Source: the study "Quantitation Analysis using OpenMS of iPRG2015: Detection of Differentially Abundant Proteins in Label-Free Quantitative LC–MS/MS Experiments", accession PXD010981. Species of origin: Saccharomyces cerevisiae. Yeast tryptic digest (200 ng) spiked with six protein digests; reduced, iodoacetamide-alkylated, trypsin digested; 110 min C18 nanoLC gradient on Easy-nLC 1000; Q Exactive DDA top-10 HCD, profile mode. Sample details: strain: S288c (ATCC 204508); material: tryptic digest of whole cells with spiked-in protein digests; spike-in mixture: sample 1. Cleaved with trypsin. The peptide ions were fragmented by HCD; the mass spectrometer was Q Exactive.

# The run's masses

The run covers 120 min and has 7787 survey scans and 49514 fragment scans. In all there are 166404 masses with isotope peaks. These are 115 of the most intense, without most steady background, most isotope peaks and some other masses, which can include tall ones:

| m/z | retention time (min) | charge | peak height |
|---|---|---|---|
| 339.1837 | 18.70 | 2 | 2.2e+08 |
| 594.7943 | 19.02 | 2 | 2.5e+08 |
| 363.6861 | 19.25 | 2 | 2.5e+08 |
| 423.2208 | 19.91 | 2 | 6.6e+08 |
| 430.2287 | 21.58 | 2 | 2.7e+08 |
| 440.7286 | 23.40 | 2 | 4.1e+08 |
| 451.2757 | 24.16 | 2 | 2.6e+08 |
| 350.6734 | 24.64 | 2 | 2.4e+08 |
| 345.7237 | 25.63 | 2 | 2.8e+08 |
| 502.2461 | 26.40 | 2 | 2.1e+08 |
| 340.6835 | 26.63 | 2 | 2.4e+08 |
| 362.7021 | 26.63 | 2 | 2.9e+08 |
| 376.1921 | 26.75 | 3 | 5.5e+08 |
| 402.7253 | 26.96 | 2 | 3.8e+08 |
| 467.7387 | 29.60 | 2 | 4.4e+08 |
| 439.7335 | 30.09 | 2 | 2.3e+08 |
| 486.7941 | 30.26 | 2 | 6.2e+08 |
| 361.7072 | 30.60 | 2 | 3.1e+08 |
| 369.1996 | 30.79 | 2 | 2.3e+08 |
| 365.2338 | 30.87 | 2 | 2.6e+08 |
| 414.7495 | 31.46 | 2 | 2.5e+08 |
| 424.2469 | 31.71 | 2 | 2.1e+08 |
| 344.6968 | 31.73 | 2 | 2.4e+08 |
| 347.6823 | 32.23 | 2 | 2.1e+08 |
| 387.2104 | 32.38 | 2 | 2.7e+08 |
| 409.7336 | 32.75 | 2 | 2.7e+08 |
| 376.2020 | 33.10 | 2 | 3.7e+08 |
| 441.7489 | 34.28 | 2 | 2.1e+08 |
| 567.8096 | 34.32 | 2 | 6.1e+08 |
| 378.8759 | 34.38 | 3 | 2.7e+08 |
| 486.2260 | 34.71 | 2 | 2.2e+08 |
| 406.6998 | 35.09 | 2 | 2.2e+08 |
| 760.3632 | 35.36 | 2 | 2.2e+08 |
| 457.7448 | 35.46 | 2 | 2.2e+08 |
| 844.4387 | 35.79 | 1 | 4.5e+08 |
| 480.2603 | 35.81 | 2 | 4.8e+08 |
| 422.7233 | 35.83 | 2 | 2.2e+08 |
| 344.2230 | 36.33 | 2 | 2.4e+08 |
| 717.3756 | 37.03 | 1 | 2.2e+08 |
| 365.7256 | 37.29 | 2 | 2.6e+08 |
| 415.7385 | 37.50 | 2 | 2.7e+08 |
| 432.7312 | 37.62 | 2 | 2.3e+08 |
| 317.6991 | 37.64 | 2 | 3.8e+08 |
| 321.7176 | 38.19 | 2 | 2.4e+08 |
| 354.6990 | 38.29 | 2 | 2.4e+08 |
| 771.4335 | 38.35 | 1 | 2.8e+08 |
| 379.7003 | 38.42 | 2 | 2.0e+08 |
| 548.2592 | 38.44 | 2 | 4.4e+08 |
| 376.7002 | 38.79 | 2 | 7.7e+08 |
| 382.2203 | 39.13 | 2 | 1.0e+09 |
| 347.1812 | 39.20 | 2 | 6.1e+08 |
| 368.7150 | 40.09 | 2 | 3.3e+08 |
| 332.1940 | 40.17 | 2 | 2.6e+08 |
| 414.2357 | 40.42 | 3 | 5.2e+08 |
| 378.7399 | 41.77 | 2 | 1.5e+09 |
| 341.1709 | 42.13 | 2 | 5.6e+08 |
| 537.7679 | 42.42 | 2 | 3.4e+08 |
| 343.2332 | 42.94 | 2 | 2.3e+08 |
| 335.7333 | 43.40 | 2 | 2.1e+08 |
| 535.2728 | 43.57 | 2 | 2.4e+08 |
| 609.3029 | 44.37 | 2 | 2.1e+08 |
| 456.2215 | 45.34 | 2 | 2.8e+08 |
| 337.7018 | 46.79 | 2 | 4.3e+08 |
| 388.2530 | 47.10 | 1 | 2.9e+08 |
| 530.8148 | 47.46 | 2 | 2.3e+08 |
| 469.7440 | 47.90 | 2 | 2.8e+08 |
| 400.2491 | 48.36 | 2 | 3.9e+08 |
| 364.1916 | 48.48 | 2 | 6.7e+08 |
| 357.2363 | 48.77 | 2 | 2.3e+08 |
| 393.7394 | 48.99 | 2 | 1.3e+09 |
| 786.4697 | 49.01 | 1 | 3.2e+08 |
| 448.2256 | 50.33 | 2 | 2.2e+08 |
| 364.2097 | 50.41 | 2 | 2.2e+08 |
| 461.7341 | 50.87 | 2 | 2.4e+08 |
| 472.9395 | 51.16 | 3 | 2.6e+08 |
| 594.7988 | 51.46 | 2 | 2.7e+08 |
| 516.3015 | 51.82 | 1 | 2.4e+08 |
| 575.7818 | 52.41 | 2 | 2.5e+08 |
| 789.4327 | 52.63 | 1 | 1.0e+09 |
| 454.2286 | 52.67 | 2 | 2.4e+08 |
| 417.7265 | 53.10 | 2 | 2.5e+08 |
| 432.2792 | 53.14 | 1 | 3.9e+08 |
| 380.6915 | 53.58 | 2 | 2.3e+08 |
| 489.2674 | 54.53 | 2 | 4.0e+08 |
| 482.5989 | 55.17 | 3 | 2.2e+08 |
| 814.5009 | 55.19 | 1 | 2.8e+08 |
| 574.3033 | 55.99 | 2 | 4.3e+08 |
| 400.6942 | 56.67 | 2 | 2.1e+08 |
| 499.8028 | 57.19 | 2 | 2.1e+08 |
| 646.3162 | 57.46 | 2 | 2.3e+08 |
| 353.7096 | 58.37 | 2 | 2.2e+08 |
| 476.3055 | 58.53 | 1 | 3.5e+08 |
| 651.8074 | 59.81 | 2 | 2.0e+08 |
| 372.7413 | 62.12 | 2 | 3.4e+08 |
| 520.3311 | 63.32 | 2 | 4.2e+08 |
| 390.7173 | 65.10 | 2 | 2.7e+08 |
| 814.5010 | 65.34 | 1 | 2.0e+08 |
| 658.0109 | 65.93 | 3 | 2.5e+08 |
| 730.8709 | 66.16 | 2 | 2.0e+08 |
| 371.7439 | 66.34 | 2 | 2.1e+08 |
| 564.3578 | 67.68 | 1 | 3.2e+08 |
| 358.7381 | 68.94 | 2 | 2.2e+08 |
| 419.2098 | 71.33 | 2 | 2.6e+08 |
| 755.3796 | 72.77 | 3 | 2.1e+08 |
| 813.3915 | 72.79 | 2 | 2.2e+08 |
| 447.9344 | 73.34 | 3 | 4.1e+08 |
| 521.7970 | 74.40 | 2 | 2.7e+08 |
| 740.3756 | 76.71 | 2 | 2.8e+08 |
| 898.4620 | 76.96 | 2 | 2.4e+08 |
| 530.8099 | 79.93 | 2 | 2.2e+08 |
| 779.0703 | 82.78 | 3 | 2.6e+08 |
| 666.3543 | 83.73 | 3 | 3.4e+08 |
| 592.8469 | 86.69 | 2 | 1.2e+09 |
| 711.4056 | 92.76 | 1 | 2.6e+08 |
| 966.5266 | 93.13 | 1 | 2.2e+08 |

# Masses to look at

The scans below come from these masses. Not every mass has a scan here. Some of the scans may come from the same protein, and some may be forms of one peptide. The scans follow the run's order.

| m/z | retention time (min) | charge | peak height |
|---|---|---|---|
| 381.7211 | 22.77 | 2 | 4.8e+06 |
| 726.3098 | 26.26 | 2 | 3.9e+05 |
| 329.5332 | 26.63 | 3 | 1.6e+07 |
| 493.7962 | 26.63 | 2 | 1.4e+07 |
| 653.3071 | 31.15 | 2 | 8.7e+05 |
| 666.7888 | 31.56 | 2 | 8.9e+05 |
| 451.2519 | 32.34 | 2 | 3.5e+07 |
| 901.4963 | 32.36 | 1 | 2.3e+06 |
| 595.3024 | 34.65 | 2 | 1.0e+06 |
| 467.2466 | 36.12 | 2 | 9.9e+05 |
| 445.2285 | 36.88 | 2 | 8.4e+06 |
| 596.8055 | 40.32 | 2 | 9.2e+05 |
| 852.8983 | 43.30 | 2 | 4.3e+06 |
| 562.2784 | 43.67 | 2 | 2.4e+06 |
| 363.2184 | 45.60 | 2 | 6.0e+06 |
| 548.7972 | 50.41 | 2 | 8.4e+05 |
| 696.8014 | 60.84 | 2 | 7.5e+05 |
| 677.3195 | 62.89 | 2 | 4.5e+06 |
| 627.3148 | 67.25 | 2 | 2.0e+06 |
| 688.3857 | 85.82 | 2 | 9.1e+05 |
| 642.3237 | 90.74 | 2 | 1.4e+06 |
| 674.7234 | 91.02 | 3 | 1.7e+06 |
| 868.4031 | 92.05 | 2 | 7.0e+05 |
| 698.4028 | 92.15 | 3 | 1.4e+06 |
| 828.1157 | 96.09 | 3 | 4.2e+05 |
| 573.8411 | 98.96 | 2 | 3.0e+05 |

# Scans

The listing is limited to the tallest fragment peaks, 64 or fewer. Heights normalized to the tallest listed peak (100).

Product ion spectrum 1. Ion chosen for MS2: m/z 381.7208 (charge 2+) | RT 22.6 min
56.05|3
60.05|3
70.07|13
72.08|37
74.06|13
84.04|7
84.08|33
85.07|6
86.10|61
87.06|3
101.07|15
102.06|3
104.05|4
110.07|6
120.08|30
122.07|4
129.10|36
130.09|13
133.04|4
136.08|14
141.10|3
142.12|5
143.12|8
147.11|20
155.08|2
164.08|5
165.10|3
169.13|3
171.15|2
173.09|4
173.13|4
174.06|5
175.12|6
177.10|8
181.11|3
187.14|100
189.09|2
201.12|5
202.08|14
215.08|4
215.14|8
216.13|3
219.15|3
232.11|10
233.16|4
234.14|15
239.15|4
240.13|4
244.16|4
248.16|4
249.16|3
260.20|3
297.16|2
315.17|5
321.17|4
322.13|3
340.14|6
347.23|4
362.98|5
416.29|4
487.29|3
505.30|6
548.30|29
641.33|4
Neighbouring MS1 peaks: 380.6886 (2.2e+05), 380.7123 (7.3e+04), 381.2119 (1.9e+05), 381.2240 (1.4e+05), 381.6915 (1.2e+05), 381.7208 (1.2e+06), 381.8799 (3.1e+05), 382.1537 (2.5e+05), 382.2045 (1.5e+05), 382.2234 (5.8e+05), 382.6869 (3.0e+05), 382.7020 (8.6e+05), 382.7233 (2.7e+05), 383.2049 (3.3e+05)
Fragment annotation: y_1 +K (147.11) | y_2 +S (234.14) | y_3 +L (347.23) | y_5 +SN (548.30) | b_2 +TI (215.14) | y_1-H2O (129.10) | y_1-NH3 (130.09) | y_2-H2O (216.13) | a_1 (74.06) | a_2 (187.14) | int. IS-CO (173.13) | int. IS (201.12) | int. SN (202.08) | int. ISN-H2O (297.16) | int. ISN (315.17) | immonium S (60.05) | immonium K-NH3 (84.08) | immonium L/I (86.10) | immonium N (87.06)
Top candidate: TISNLSK
Assignment confidence: 90%
Not ruled out: none
From: Aldehyde reductase YPR1 (YPR1, Q12458)

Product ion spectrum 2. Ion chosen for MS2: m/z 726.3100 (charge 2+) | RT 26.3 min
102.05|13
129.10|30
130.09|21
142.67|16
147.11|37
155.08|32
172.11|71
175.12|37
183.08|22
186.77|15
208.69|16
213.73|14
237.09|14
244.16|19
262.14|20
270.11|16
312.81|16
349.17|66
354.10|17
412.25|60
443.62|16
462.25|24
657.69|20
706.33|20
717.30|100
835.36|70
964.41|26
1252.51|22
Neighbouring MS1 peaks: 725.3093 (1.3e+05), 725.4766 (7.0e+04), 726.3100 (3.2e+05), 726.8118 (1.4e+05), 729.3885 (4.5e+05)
Fragment annotation: y_1 +K (147.11) | y_2 +D (262.14) | y_3 +S (349.17) | y_4 +L (462.25) | y_6 +ED (706.33) | y_7 +E (835.36) | y_8 +E (964.41) | y_11 +SSN (1252.51) | y_1-H2O (129.10) | y_1-NH3 (130.09) | b_2-NH3 (183.08) | b_3-NH3 (270.11) | a_2 (172.11) | precursor-H2O++ (717.30) | immonium E (102.05)
Top candidate: QASSNEEEDLSDK
Assignment confidence: 99%
Not ruled out: none
From: Cell morphogenesis protein PAG1 (TAO3, P40468)

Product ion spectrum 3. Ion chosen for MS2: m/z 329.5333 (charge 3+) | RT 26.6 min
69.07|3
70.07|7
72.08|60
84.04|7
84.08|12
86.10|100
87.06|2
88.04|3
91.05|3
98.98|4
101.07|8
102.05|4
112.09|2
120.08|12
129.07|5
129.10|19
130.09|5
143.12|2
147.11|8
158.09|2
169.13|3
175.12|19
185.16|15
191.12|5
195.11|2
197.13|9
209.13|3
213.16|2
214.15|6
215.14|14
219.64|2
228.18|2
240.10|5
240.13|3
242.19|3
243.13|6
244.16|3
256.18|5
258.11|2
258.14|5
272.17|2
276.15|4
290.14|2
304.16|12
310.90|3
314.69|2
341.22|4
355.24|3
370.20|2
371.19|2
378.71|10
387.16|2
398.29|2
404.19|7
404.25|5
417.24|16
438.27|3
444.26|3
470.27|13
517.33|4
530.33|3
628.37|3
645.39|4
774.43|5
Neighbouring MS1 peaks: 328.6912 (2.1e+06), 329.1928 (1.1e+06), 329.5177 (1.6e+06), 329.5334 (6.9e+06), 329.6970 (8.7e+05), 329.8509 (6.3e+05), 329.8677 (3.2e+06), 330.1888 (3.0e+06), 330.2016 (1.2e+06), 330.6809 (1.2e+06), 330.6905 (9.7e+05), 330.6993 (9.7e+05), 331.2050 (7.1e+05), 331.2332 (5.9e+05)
Fragment annotation: y_1 +K (147.11) | y_2 +E (276.15) | y_3 +K (404.25) | y_4 +L (517.33) | y_5 +Q (645.39) | y_6 +E (774.43) | y_7++ +I (444.26) | b_2 +VI (213.16) | y_1-H2O (129.10) | y_1-NH3 (130.09) | y_2-H2O (258.14) | y_5-NH3 (628.37) | y_5-NH3++ (314.69) | y_6-H2O++ (378.71) | a_2 (185.16) | int. IE-CO (215.14) | int. EQ-H2O (240.10) | int. LK (242.19) | int. IE (243.13) | int. EQ (258.11) | int. IEQ (371.19) | immonium V (72.08) | immonium E-H2O (84.04) | immonium K-NH3 (84.08) | immonium L/I (86.10) | immonium Q (101.07) | immonium E (102.05)
Top candidate: VIEQLKEK
Assignment confidence: 99%
Not ruled out: none
From: Valine--tRNA ligase, mitochondrial (VAS1, P07806)

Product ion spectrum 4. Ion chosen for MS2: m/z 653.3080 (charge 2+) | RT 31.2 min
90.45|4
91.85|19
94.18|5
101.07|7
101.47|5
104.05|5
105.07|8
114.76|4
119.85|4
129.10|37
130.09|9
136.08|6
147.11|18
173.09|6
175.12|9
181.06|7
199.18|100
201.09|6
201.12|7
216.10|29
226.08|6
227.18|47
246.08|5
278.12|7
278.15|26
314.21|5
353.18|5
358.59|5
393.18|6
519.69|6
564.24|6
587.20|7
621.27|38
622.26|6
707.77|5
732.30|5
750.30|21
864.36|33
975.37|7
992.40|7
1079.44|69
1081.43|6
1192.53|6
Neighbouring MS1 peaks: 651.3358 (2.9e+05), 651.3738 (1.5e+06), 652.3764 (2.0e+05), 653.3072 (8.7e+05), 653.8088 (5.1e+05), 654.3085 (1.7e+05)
Fragment annotation: y_1 +K (147.11) | y_2 +M (278.15) | y_3 +D (393.18) | y_5 +GN (564.24) | y_6 +G (621.27) | y_7 +E (750.30) | y_8 +N (864.36) | y_9 +Q (992.40) | y_10 +S (1079.44) | y_11 +L (1192.53) | b_2 +IL (227.18) | b_3 +S (314.21) | y_1-H2O (129.10) | y_1-NH3 (130.09) | y_7-H2O (732.30) | y_9-NH3 (975.37) | a_2 (199.18) | int. LS (201.12) | int. SQ (216.10) | immonium Q (101.07) | immonium M (104.05)
Top candidate: ILSQNEGGNDMK
Assignment confidence: 99%
Not ruled out: none
From: Inner kinetochore subunit MHF2 (MHF2, Q3E829)

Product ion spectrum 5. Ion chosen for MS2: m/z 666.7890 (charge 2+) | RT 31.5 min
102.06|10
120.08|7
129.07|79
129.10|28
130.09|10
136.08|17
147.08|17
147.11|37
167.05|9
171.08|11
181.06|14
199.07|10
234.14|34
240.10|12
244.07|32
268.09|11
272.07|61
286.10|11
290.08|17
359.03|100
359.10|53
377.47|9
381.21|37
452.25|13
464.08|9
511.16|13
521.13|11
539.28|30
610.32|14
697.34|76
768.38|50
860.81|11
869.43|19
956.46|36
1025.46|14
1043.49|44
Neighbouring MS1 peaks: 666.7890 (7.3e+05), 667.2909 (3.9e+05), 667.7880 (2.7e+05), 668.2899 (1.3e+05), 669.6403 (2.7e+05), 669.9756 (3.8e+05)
Fragment annotation: y_1 +K (147.11) | y_2 +S (234.14) | y_3 +F (381.21) | y_4 +A (452.25) | y_5 +S (539.28) | y_6 +A (610.32) | y_7 +S (697.34) | y_8 +A (768.38) | y_9 +T (869.43) | y_10 +S (956.46) | y_11 +S (1043.49) | b_2 +EC[+57.0215] (290.08) | y_1-H2O (129.10) | y_1-NH3 (130.09) | b_2-H2O (272.07) | b_3-H2O (359.10) | a_1 (102.06) | immonium F (120.08)
Top candidate: EC[+57.0215]SSTASASAFSK
Assignment confidence: 99%
Not ruled out: none
From: Protein WHI4 (WHI4, Q07655)

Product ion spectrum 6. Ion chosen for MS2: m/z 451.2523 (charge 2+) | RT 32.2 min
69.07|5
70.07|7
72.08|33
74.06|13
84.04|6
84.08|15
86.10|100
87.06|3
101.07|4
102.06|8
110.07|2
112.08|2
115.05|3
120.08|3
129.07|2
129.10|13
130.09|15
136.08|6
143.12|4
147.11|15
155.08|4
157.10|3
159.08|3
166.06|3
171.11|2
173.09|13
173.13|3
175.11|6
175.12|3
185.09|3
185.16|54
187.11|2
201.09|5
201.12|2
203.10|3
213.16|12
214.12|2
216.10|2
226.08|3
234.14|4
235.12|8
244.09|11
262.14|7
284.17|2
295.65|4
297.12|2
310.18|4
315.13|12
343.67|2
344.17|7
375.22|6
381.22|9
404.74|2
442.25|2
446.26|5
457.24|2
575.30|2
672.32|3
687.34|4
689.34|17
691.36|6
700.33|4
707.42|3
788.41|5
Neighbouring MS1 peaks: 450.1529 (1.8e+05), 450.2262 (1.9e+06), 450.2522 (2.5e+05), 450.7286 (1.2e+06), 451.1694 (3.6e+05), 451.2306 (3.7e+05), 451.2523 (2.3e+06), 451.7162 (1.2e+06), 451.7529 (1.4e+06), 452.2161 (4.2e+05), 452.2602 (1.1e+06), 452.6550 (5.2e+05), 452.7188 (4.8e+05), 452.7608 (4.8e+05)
Fragment annotation: y_1 +K (147.11) | y_2 +D (262.14) | y_3 +L (375.22) | y_4 +A (446.26) | y_5 +E (575.30) | y_6 +N (689.34) | y_7 +V (788.41) | b_2 +IV (213.16) | y_1-H2O (129.10) | y_1-NH3 (130.09) | y_6-NH3 (672.32) | b_3-NH3 (310.18) | a_2 (185.16) | precursor-H2O++ (442.25) | int. EA-CO (173.09) | int. EA (201.09) | int. VN (214.12) | int. NE-CO (216.10) | int. NE-H2O (226.08) | int. NE (244.09) | int. NEA-H2O (297.12) | int. NEA (315.13) | immonium V (72.08) | immonium E-H2O (84.04) | immonium K-NH3 (84.08) | immonium L/I (86.10) | immonium N (87.06) | immonium E (102.06)
Top candidate: IVNEALDK
Assignment confidence: 99%
Not ruled out: none
From: Valine--tRNA ligase, mitochondrial (VAS1, P07806)

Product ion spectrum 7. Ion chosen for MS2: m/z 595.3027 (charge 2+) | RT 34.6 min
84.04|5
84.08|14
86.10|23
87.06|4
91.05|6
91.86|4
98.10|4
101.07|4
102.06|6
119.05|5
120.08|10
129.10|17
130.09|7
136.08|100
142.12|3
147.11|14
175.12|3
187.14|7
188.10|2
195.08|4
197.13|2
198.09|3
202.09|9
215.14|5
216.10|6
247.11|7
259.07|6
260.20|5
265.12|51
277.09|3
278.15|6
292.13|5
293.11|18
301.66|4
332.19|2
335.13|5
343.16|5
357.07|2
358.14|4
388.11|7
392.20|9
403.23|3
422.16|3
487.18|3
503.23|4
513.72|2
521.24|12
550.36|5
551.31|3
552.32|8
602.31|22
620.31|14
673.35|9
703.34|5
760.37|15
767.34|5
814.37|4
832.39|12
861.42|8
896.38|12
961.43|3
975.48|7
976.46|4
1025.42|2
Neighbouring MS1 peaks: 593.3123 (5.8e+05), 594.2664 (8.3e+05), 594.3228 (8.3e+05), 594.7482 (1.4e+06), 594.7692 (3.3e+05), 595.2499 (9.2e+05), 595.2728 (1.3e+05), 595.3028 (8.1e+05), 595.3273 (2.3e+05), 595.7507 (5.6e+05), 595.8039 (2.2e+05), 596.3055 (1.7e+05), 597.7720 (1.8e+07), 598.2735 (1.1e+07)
Fragment annotation: y_1 +R (175.12) | y_5 (602.31) | y_5++ (301.66) | y_6 +A (673.35) | y_7 +S (760.37) | y_8 +T (861.42) | b_2 +IT (215.14) | b_2-H2O (197.13) | a_2 (187.14) | immonium L/I (86.10) | immonium N (87.06)
Top candidate: ITNTSAPIC[+57.0215]GR
Assignment confidence: 99%
Not ruled out: none
From: Serine/threonine-protein kinase HAL4/SAT4 (SAT4, P25333)

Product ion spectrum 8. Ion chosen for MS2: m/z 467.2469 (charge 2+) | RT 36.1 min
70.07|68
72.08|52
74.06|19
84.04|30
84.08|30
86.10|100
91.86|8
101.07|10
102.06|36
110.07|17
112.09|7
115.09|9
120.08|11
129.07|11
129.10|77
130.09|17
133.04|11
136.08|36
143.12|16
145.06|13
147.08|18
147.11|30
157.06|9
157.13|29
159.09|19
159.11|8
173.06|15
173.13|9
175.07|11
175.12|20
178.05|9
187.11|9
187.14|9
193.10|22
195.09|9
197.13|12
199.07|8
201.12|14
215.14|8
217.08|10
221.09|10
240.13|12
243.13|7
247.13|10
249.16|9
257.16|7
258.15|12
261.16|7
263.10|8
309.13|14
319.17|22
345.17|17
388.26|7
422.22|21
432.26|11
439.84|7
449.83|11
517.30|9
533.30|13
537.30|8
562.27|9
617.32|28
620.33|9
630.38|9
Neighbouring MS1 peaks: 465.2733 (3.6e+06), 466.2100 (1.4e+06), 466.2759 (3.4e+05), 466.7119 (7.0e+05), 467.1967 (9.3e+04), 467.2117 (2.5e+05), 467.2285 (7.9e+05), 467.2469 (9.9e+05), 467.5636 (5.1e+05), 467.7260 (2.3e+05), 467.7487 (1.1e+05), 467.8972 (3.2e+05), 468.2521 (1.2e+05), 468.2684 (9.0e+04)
Fragment annotation: y_1 +K (147.11) | y_3 +LQ (388.26) | y_4 +E (517.30) | y_5 +L (630.38) | b_2 +SS (175.07) | y_1-H2O (129.10) | y_1-NH3 (130.09) | y_2-H2O (257.16) | y_2-NH3 (258.15) | b_2-H2O (157.06) | a_2 (147.08) | immonium E-H2O (84.04) | immonium K-NH3 (84.08) | immonium L/I (86.10) | immonium Q (101.07) | immonium E (102.06)
Top candidate: SSELELQK
Assignment confidence: 99%
Not ruled out: none
From: Structural maintenance of chromosomes protein 2 (SMC2, P38989)

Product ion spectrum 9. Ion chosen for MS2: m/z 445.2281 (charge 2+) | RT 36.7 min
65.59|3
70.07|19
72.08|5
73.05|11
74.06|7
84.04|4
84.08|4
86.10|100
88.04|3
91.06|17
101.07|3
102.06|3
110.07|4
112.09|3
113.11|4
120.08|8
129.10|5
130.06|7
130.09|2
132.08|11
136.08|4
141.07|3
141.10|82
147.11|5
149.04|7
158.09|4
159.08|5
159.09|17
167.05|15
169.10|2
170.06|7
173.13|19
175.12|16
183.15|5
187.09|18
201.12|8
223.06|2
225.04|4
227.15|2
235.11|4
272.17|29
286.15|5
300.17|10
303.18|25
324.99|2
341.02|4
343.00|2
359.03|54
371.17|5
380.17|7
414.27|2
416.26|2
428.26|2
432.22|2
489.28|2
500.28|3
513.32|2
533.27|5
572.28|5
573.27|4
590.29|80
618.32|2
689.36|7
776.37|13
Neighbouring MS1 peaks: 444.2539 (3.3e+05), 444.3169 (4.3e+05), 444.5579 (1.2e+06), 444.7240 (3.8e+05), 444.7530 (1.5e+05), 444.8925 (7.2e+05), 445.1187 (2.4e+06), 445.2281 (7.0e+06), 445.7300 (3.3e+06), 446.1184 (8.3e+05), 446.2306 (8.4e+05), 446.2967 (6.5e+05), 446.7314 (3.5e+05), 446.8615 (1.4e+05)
Fragment annotation: y_1 +R (175.12) | y_2 +Q (303.18) | y_3 +E (432.22) | y_4 +T (533.27) | y_5 +G (590.29) | y_6 +W (776.37) | b_2 +LW (300.17) | y_1-NH3 (158.09) | y_2-NH3 (286.15) | y_5-H2O (572.28) | y_5-NH3 (573.27) | y_6-NH3++ (380.17) | a_2 (272.17) | int. GT-H2O (141.07) | int. GT (159.08) | immonium T (74.06) | immonium E-H2O (84.04) | immonium L/I (86.10) | immonium Q (101.07) | immonium E (102.06) | immonium R-NH3 (112.09) | immonium W (159.09)
Top candidate: LWGTEQR
Assignment confidence: 99%
Not ruled out: none
From: Aldehyde reductase YPR1 (YPR1, Q12458)

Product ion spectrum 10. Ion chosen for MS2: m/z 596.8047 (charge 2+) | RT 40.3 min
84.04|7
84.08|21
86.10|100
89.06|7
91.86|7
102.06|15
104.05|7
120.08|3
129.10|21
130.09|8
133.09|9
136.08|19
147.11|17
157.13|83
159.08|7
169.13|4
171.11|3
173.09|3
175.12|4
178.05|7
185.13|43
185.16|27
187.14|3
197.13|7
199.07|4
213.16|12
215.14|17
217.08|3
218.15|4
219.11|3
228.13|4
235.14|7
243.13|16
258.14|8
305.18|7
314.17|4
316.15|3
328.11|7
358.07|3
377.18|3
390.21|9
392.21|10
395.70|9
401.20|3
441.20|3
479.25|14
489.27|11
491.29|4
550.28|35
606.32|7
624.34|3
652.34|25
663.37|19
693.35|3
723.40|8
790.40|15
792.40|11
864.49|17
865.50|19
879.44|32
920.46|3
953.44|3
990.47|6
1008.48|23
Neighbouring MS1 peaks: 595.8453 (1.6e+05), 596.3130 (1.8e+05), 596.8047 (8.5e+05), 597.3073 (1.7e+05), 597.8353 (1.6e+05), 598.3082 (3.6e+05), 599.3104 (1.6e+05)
Fragment annotation: y_1 +K (147.11) | y_2 +A (218.15) | y_3 +S (305.18) | y_4 +S (392.21) | y_5 +S (479.25) | y_6 +A (550.28) | y_7 +I (663.37) | y_8 +E (792.40) | y_9 +S (879.44) | y_10 +E (1008.48) | b_2 +AL (185.13) | b_3 +E (314.17) | b_4 +S (401.20) | y_1-H2O (129.10) | y_1-NH3 (130.09) | y_10-H2O (990.47) | a_2 (157.13) | int. AS (159.08) | int. ES-H2O (199.07) | int. LE-CO (215.14) | int. ES (217.08) | int. LE (243.13) | immonium E-H2O (84.04) | immonium K-NH3 (84.08) | immonium L/I (86.10) | immonium E (102.06)
Top candidate: ALESEIASSSAK
Assignment confidence: 99%
Not ruled out: none
From: Structural maintenance of chromosomes protein 2 (SMC2, P38989)

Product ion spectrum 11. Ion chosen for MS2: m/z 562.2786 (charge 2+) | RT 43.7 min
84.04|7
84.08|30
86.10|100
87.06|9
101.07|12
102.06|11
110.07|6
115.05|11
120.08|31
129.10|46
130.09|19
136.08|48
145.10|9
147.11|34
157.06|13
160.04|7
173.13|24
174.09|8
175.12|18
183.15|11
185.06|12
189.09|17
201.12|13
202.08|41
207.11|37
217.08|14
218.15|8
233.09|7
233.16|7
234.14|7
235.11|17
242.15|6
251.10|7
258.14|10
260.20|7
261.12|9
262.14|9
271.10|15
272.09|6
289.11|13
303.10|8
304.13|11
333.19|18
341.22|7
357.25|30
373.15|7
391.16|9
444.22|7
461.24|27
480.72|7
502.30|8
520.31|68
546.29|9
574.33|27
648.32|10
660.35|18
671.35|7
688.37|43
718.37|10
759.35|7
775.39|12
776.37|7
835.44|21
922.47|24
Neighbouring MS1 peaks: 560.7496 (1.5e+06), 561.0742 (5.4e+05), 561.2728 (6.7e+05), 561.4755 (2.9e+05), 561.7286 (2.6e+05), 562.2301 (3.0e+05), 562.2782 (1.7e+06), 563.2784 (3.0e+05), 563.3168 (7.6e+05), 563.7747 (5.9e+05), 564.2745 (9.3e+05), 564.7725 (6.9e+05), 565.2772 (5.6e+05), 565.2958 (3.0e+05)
Fragment annotation: y_1 +R (175.12) | y_3 +SA (333.19) | y_4 +Q (461.24) | y_5 +L (574.33) | y_6 +N (688.37) | y_7 +F (835.44) | y_8 +S (922.47) | b_2 +SN (202.08) | b_3 +S (289.11) | y_4-NH3 (444.22) | y_6-NH3 (671.35) | b_2-NH3 (185.06) | b_3-H2O (271.10) | b_3-NH3 (272.09) | a_2 (174.09) | immonium Q-NH3 (84.04) | immonium L/I (86.10) | immonium N (87.06) | immonium Q (101.07) | immonium F (120.08)
Top candidate: SNSFNLQSAR
Assignment confidence: 99%
Not ruled out: none
From: ATP-dependent helicase FUN30 (FUN30, P31380)

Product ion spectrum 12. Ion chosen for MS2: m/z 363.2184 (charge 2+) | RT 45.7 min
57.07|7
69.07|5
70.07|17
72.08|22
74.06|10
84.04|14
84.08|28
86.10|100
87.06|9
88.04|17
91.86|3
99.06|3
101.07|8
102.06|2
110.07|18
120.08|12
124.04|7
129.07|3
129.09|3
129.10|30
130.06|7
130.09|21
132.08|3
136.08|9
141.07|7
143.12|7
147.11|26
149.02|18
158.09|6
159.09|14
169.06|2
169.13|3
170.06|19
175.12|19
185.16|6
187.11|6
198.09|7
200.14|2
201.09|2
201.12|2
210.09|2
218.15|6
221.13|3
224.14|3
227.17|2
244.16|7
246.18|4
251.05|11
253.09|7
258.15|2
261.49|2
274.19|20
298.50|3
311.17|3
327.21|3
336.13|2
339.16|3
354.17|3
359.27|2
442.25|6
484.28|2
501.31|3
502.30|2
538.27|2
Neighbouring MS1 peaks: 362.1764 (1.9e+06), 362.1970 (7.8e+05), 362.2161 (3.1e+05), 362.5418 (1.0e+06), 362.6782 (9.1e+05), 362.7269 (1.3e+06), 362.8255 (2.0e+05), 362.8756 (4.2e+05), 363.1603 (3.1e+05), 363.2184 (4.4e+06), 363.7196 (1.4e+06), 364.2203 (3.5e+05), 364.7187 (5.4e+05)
Fragment annotation: none made
Top candidate: none found

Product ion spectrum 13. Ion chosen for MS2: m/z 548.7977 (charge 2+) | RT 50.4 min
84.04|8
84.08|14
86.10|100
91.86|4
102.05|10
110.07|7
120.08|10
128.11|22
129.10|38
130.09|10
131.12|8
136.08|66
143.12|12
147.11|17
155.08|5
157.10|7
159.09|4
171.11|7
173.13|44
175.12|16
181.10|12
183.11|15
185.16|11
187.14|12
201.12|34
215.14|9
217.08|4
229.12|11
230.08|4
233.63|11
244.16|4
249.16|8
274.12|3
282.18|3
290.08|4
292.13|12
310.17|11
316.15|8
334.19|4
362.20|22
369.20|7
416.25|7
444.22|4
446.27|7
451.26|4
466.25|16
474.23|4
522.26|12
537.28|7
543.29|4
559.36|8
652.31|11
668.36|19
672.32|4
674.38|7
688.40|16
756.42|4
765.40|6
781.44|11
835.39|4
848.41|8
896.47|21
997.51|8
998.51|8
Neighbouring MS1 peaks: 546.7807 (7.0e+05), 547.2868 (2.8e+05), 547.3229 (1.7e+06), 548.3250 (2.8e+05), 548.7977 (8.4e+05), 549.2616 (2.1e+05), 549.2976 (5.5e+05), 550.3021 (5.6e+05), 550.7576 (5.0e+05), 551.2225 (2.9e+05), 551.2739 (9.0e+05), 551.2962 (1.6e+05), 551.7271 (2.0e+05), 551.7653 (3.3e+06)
Fragment annotation: y_1 +K (147.11) | y_2 +Y (310.17) | y_6 (668.36) | y_7 +I (781.44) | y_8 +D (896.47) | y_9 +T (997.51) | b_2 +VT (201.12) | b_3 +D (316.15) | y_1-H2O (129.10) | y_1-NH3 (130.09) | b_2-H2O (183.11) | a_2 (173.13) | int. GI-CO (143.12) | int. GI (171.11) | int. TD (217.08) | int. DI (229.12) | immonium K-NH3 (84.08) | immonium L/I (86.10) | immonium Y (136.08) | y_9 M+1 (998.51)
Top candidate: VTDISTGIYK
Assignment confidence: 99%
Not ruled out: none
From: Serine/threonine-protein kinase CAK1 (CAK1, P43568)

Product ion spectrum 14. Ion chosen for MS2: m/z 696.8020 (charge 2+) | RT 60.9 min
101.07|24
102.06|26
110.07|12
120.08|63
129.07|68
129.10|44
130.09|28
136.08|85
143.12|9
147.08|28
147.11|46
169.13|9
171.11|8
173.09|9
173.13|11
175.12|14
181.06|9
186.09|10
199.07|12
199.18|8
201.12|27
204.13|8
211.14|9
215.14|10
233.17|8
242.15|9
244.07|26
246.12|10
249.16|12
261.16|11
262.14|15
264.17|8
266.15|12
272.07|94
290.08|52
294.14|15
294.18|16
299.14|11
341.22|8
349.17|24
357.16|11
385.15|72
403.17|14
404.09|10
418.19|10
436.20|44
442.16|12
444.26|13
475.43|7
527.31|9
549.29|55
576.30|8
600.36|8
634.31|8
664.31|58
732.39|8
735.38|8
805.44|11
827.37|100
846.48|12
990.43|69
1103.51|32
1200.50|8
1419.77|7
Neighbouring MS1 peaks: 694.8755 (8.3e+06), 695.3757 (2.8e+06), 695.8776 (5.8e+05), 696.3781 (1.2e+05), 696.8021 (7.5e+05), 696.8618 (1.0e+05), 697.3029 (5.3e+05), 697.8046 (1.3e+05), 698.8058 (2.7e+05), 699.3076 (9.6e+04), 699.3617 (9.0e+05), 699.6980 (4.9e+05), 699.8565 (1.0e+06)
Fragment annotation: y_1 +K (147.11) | y_2 +D (262.14) | y_3 +S (349.17) | y_4 +S (436.20) | y_5 +L (549.29) | y_6 +D (664.31) | y_7 +Y (827.37) | y_8 +Y (990.43) | y_9 +L (1103.51) | b_2 +EC[+57.0215] (290.08) | b_3 +L (403.17) | y_1-H2O (129.10) | y_1-NH3 (130.09) | y_4-H2O (418.19) | b_2-H2O (272.07) | b_3-H2O (385.15) | a_1 (102.06) | int. LS-CO (173.13) | int. LS (201.12) | int. YYD (442.16) | immonium Y (136.08)
Top candidate: EC[+57.0215]LYYDLSSDK
Assignment confidence: 99%
Not ruled out: none
From: Protein ERP4 (ERP4, Q12450)

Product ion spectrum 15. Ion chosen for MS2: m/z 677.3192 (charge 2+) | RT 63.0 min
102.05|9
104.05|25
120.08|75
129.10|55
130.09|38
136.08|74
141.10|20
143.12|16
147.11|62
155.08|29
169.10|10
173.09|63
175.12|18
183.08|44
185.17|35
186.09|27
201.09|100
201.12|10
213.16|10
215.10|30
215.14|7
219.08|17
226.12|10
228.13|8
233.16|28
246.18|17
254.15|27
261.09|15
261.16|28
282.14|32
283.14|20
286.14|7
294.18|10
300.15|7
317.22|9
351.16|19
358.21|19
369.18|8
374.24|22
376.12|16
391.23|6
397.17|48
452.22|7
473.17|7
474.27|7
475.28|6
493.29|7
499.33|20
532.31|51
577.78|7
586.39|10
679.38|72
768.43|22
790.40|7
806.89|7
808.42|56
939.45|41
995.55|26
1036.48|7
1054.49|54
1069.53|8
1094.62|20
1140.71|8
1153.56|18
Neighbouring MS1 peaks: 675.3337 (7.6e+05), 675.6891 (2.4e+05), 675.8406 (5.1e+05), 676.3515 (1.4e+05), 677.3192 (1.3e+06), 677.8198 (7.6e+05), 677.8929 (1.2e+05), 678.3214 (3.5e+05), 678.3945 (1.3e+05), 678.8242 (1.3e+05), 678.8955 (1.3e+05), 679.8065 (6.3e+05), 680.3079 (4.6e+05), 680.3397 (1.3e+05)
Fragment annotation: y_1 +K (147.11) | y_2 +V (246.18) | y_3 +A (317.22) | y_4 +G (374.24) | y_5 +T (475.28) | y_6 +G (532.31) | y_7 +F (679.38) | y_8 +E (808.42) | y_9 +M (939.45) | y_10 +D (1054.49) | y_11 +V (1153.56) | b_2 +EA (201.09) | b_3 +V (300.15) | y_1-H2O (129.10) | y_1-NH3 (130.09) | y_8-H2O (790.40) | y_10-H2O (1036.48) | b_2-H2O (183.08) | b_3-H2O (282.14) | b_4-H2O (397.17) | a_1 (102.05) | a_2 (173.09) | int. VD (215.10) | int. GAV (228.13) | int. ME (261.09) | int. AVD (286.14) | int. DME (376.12) | immonium M (104.05) | immonium F (120.08)
Top candidate: EAVDMEFGTGAVK
Assignment confidence: 99%
Not ruled out: none
From: Valine--tRNA ligase, mitochondrial (VAS1, P07806)

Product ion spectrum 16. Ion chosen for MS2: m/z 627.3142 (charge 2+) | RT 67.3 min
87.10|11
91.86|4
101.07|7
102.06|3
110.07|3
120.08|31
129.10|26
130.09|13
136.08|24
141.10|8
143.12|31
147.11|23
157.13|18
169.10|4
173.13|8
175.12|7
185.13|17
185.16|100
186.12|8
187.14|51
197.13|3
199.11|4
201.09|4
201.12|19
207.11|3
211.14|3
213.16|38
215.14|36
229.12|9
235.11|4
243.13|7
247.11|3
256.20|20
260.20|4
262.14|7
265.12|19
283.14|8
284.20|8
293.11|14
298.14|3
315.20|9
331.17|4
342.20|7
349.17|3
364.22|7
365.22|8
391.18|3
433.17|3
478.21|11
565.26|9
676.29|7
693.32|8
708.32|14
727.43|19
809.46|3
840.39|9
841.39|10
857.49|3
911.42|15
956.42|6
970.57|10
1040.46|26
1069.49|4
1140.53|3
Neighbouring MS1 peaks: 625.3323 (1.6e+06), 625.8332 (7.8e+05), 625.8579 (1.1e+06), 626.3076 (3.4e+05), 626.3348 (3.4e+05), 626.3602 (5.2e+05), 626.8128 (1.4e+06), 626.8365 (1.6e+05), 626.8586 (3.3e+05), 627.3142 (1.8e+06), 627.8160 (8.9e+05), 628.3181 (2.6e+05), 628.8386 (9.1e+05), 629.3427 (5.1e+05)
Fragment annotation: y_1 +K (147.11) | y_2 +D (262.14) | y_3 +E (391.18) | y_4 +S (478.21) | y_7 +SYI (841.39) | y_8 +D (956.42) | y_10 +AL (1140.53) | b_2 +LA (185.13) | y_1-H2O (129.10) | y_1-NH3 (130.09) | a_2 (157.13) | immonium E (102.06) | immonium Y (136.08)
Top candidate: LALDSYISEDK
Assignment confidence: 99%
Not ruled out: none
From: ATP-dependent helicase FUN30 (FUN30, P31380)

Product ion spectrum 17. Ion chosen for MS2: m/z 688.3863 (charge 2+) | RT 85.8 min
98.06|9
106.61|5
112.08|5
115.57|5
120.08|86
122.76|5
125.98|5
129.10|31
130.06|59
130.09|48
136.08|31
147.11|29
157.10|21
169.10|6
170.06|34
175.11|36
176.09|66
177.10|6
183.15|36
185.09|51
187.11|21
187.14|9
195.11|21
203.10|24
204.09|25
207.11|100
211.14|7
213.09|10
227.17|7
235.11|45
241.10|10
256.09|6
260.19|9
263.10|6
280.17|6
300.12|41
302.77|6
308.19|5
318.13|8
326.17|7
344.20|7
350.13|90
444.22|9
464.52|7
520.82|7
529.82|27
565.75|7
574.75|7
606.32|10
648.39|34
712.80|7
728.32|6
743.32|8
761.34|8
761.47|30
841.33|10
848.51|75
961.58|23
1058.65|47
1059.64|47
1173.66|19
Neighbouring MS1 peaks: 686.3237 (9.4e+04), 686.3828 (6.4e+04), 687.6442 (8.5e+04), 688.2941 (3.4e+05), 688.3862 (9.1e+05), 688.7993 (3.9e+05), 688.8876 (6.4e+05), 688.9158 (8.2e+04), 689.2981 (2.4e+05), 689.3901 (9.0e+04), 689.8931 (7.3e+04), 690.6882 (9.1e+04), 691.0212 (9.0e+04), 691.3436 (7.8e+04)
Fragment annotation: y_1 +K (147.11) | y_2 +I (260.19) | y_6 (648.39) | y_7 +I (761.47) | y_8 +S (848.51) | y_9 +L (961.58) | y_10 +P (1058.65) | y_10++ (529.82) | y_11 +D (1173.66) | b_2 +TT (203.10) | b_3 +D (318.13) | y_1-H2O (129.10) | y_1-NH3 (130.09) | y_10-H2O++ (520.82) | b_2-H2O (185.09) | b_3-H2O (300.12) | a_2 (175.11) | int. DPL (326.17) | y_10 M+1 (1059.64)
Top candidate: TTDPLSISTSLIK
Assignment confidence: 99%
Not ruled out: none
From: Cell morphogenesis protein PAG1 (TAO3, P40468)

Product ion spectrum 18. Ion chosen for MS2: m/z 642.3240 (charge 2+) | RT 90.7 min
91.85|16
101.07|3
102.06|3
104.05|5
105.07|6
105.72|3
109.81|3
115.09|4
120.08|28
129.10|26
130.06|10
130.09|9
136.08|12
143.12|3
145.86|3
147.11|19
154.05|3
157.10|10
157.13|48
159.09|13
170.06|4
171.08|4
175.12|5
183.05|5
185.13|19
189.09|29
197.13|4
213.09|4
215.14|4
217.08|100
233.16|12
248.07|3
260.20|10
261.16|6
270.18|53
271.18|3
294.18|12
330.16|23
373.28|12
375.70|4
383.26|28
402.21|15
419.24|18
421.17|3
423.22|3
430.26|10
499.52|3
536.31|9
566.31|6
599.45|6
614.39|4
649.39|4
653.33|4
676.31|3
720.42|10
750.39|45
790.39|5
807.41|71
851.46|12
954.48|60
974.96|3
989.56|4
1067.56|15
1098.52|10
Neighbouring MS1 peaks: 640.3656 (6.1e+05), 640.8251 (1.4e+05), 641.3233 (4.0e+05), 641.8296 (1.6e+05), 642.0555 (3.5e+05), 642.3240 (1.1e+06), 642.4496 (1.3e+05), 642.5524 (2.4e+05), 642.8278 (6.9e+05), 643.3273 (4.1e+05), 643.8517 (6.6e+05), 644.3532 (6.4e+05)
Fragment annotation: y_1 +R (175.12) | y_3 +PF (419.24) | y_4 +F (566.31) | y_5 +S (653.33) | y_6 +P (750.39) | y_6++ (375.70) | y_7 +G (807.41) | y_8 +F (954.48) | y_9 +I (1067.56) | b_2 +SE (217.08) | b_3 +I (330.16) | y_3-NH3 (402.21) | y_7-NH3 (790.39) | a_2 (189.09) | int. IF-CO (233.16) | int. IF (261.16) | immonium E (102.06) | immonium F (120.08)
Top candidate: SEIFGPSFPFR
Assignment confidence: 99%
Not ruled out: none
From: Protein WHI4 (WHI4, Q07655)

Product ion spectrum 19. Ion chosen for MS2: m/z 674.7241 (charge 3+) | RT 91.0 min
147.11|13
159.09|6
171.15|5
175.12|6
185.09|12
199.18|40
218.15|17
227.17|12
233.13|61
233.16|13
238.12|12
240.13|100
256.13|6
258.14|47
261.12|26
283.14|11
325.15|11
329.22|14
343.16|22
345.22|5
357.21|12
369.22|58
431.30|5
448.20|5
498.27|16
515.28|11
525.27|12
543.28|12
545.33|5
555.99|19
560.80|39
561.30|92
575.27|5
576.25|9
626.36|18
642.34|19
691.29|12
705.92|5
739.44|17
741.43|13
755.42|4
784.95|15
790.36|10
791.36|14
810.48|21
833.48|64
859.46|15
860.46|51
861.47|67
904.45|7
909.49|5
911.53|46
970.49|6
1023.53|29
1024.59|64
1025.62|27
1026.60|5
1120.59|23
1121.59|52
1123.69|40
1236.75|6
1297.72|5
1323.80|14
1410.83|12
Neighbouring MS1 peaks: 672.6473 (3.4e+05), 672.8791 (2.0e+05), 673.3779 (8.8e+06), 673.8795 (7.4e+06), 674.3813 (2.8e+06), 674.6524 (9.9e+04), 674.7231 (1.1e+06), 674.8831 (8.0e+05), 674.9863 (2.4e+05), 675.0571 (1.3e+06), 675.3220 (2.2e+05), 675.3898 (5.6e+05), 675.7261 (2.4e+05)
Fragment annotation: y_1 +R (175.12) | y_3 +PP (369.22) | y_4 +E (498.27) | y_5 +K (626.36) | y_6 +L (739.44) | y_7 +A (810.48) | y_8 +T (911.53) | y_10 +VI (1123.69) | y_12 +SL (1323.80) | y_13 +S (1410.83) | y_13++ (705.92) | y_14++ +A (741.43) | y_15++ +S (784.95) | y_16++ +P (833.48) | b_3 +ASV (258.14) | b_4 +V (357.21) | b_3-H2O (240.13) | a_4 (329.22) | int. PSA-H2O (238.12) | int. PSA (256.13) | int. PSAS (343.16) | int. PSASSL (543.28)
Top candidate: ASVVPSASSLVITALKEPPR
Assignment confidence: 99%
Not ruled out: none
From: Large ribosomal subunit protein uL11A (RPL12A, P0CX53)

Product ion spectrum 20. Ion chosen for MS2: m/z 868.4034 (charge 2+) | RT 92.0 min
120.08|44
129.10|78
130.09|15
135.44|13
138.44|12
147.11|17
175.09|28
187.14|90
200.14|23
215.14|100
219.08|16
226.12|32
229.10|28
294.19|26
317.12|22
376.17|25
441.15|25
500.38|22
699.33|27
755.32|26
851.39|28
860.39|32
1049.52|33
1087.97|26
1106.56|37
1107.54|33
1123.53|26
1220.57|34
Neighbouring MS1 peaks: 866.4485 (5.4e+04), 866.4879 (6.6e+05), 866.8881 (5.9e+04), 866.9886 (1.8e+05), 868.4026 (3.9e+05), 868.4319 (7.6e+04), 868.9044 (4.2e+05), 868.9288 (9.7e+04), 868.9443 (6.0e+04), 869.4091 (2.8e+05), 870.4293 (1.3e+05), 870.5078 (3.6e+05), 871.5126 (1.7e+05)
Fragment annotation: none made
Top candidate: none found

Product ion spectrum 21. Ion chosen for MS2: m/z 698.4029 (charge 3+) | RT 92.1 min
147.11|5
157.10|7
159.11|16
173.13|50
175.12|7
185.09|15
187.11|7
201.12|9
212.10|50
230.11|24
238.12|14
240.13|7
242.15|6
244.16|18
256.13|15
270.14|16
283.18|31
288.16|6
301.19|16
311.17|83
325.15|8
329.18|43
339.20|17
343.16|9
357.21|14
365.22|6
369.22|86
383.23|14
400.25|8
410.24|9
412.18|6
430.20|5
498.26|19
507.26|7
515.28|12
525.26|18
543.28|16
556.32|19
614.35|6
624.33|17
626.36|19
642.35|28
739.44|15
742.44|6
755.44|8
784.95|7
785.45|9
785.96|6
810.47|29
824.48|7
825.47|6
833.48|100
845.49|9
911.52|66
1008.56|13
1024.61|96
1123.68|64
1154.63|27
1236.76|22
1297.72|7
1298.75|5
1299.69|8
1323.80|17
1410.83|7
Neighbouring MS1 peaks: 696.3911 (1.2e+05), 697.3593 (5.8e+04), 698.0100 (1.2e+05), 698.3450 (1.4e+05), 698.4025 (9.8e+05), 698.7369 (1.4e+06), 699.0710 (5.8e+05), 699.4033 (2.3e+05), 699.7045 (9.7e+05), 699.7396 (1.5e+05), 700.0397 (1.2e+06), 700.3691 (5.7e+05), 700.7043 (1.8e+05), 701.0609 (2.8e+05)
Against scan 19, the neutral mass is about 71.04 Da heavier. Recurring here: that scan's y_6, y_7, y_8, y_10, y_12, y_13, y_15++ and y_16++. Moved by the same mass: scan 19's b_3 to 329.18 (b_4 here).
Fragment annotation: y_1 +R (175.12) | y_3 +PP (369.22) | y_4 +E (498.26) | y_5 +K (626.36) | y_6 +L (739.44) | y_7 +A (810.47) | y_8 +T (911.52) | y_9 +I (1024.61) | y_10 +V (1123.68) | y_11 +L (1236.76) | y_12 +S (1323.80) | y_13 +S (1410.83) | y_15++ +SA (784.95) | y_16++ +P (833.48) | b_3 +AAS (230.11) | b_4 +V (329.18) | y_16-H2O++ (824.48) | b_3-H2O (212.10) | b_4-H2O (311.17) | b_5-H2O (410.24) | a_4 (301.19) | int. PS-CO (157.10) | int. SV-CO (159.11) | int. SL-CO (173.13) | int. PS (185.09) | int. SV (187.11) | int. SL (201.12) | int. PSA-H2O (238.12) | int. PSA (256.13) | int. SSL-H2O (270.14) | int. SSL (288.16) | int. PSAS (343.16) | int. ASVV (357.21) | int. SVVP (383.23) | int. PSASSL (543.28) | y_15++ M+1 (785.45)
Top candidate: AASVVPSASSLVITALKEPPR
Assignment confidence: 99%
Not ruled out: none
From: Large ribosomal subunit protein uL11A (RPL12A, P0CX53)

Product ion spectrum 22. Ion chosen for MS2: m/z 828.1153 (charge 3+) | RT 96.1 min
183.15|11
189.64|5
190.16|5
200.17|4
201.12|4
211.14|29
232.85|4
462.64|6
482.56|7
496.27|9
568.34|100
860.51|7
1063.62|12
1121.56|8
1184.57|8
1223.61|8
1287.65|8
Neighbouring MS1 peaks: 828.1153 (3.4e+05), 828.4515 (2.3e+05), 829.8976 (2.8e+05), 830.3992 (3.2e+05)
Fragment annotation: y_5 (568.34) | y_10 (1063.62) | b_9 (1121.56) | b_11-H2O (1287.65) | int. IP-CO (183.15) | int. SI (201.12) | int. IP (211.14) | int. PIVAD (496.27)
Top candidate: KNPYYDLLNPSIPIVADPPVQK picked at isotope +1
Assignment confidence: 60%
Not ruled out: none
From: Serine/threonine-protein kinase CAK1 (CAK1, P43568), if the peptide is right

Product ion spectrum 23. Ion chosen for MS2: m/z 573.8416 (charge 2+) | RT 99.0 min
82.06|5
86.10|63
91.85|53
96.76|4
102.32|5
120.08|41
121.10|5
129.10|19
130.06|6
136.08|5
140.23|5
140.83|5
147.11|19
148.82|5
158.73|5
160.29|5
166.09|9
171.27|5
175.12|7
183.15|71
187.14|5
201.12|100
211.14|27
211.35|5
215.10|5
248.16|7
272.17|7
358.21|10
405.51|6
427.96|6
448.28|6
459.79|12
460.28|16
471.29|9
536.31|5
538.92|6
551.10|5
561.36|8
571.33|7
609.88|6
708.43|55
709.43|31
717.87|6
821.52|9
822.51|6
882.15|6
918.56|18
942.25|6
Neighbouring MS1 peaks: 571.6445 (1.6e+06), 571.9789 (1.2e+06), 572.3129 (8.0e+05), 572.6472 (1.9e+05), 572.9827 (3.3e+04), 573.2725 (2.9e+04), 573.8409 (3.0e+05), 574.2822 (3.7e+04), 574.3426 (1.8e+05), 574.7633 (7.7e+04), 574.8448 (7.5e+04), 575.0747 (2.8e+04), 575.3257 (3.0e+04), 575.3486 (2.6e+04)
Fragment annotation: y_1 +K (147.11) | y_2 +T (248.16) | y_4 +LS (448.28) | y_5 +I (561.36) | y_6 +F (708.43) | y_7 +I (821.52) | y_8 +P (918.56) | y_8++ (459.79) | y_1-H2O (129.10) | a_2 (201.12) | int. IP-CO (183.15) | int. IP (211.14) | int. PIF (358.21) | int. IPIF (471.29) | immonium L/I (86.10) | immonium F (120.08)
Top candidate: DIPIFILSTK
Assignment confidence: 99%
Not ruled out: none
From: ATP-dependent helicase FUN30 (FUN30, P31380)

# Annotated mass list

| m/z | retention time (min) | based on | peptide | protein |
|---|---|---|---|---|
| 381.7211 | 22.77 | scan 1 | TISNLSK | YPR1 |
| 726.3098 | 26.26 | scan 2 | QASSNEEEDLSDK | TAO3 |
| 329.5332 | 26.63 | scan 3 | VIEQLKEK | VAS1 |
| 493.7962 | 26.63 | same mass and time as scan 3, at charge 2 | VIEQLKEK | VAS1 |
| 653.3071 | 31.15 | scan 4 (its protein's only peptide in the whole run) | ILSQNEGGNDMK | MHF2 (rests on one peptide) |
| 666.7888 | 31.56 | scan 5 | EC[+57.0215]SSTASASAFSK | WHI4 |
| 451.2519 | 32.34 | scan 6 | IVNEALDK | VAS1 |
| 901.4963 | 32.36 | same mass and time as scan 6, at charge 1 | IVNEALDK | VAS1 |
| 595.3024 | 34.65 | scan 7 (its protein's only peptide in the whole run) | ITNTSAPIC[+57.0215]GR | SAT4 (rests on one peptide) |
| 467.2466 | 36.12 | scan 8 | SSELELQK | SMC2 |
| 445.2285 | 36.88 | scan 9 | LWGTEQR | YPR1 |
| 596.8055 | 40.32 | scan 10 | ALESEIASSSAK | SMC2 |
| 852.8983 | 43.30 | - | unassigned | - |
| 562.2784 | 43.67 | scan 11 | SNSFNLQSAR | FUN30 |
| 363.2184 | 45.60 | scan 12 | unassigned | - |
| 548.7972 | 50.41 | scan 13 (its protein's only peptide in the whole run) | VTDISTGIYK | CAK1 (rests on one peptide) |
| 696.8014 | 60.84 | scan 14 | EC[+57.0215]LYYDLSSDK | ERP4 |
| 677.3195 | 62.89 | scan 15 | EAVDMEFGTGAVK | VAS1 |
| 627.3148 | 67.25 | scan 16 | LALDSYISEDK | FUN30 |
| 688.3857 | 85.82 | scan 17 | TTDPLSISTSLIK | TAO3 |
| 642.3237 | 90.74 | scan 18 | SEIFGPSFPFR | WHI4 |
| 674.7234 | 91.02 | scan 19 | ASVVPSASSLVITALKEPPR | RPL12A |
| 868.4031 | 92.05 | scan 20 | unassigned | - |
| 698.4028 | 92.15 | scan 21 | AASVVPSASSLVITALKEPPR | RPL12A |
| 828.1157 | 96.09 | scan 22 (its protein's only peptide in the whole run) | KNPYYDLLNPSIPIVADPPVQK picked at isotope +1 (uncertain) | CAK1, if the peptide is right (rests on one peptide) |
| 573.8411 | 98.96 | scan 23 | DIPIFILSTK | FUN30 |

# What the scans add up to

- Scans 1 and 9: 2 peptides of Aldehyde reductase YPR1 (YPR1, Q12458). These scans cover residues 82-88 and 287-293 of its 312 residues.
- Scans 2 and 17: 2 peptides of Cell morphogenesis protein PAG1 (TAO3, P40468). These scans cover residues 368-380 and 391-403 of its 2376 residues.
- Scans 3, 6 and 15: 3 peptides of Valine--tRNA ligase, mitochondrial (VAS1, P07806). These scans cover residues 424-436, 486-493 and 838-845 of its 1104 residues.
- Scans 5 and 18: 2 peptides of Protein WHI4 (WHI4, Q07655). These scans cover residues 168-178 and 484-496 of its 649 residues.
- Scans 8 and 10: 2 peptides of Structural maintenance of chromosomes protein 2 (SMC2, P38989). These scans cover residues 335-346 and 907-914 of its 1170 residues.
- Scans 11, 16 and 23: 3 peptides of ATP-dependent helicase FUN30 (FUN30, P31380). These scans cover residues 96-105, 1017-1026 and 1091-1101 of its 1131 residues.
- Scans 19 and 21: 2 peptides of Large ribosomal subunit protein uL11A (RPL12A, P0CX53). These scans cover residues 70-90 of its 165 residues.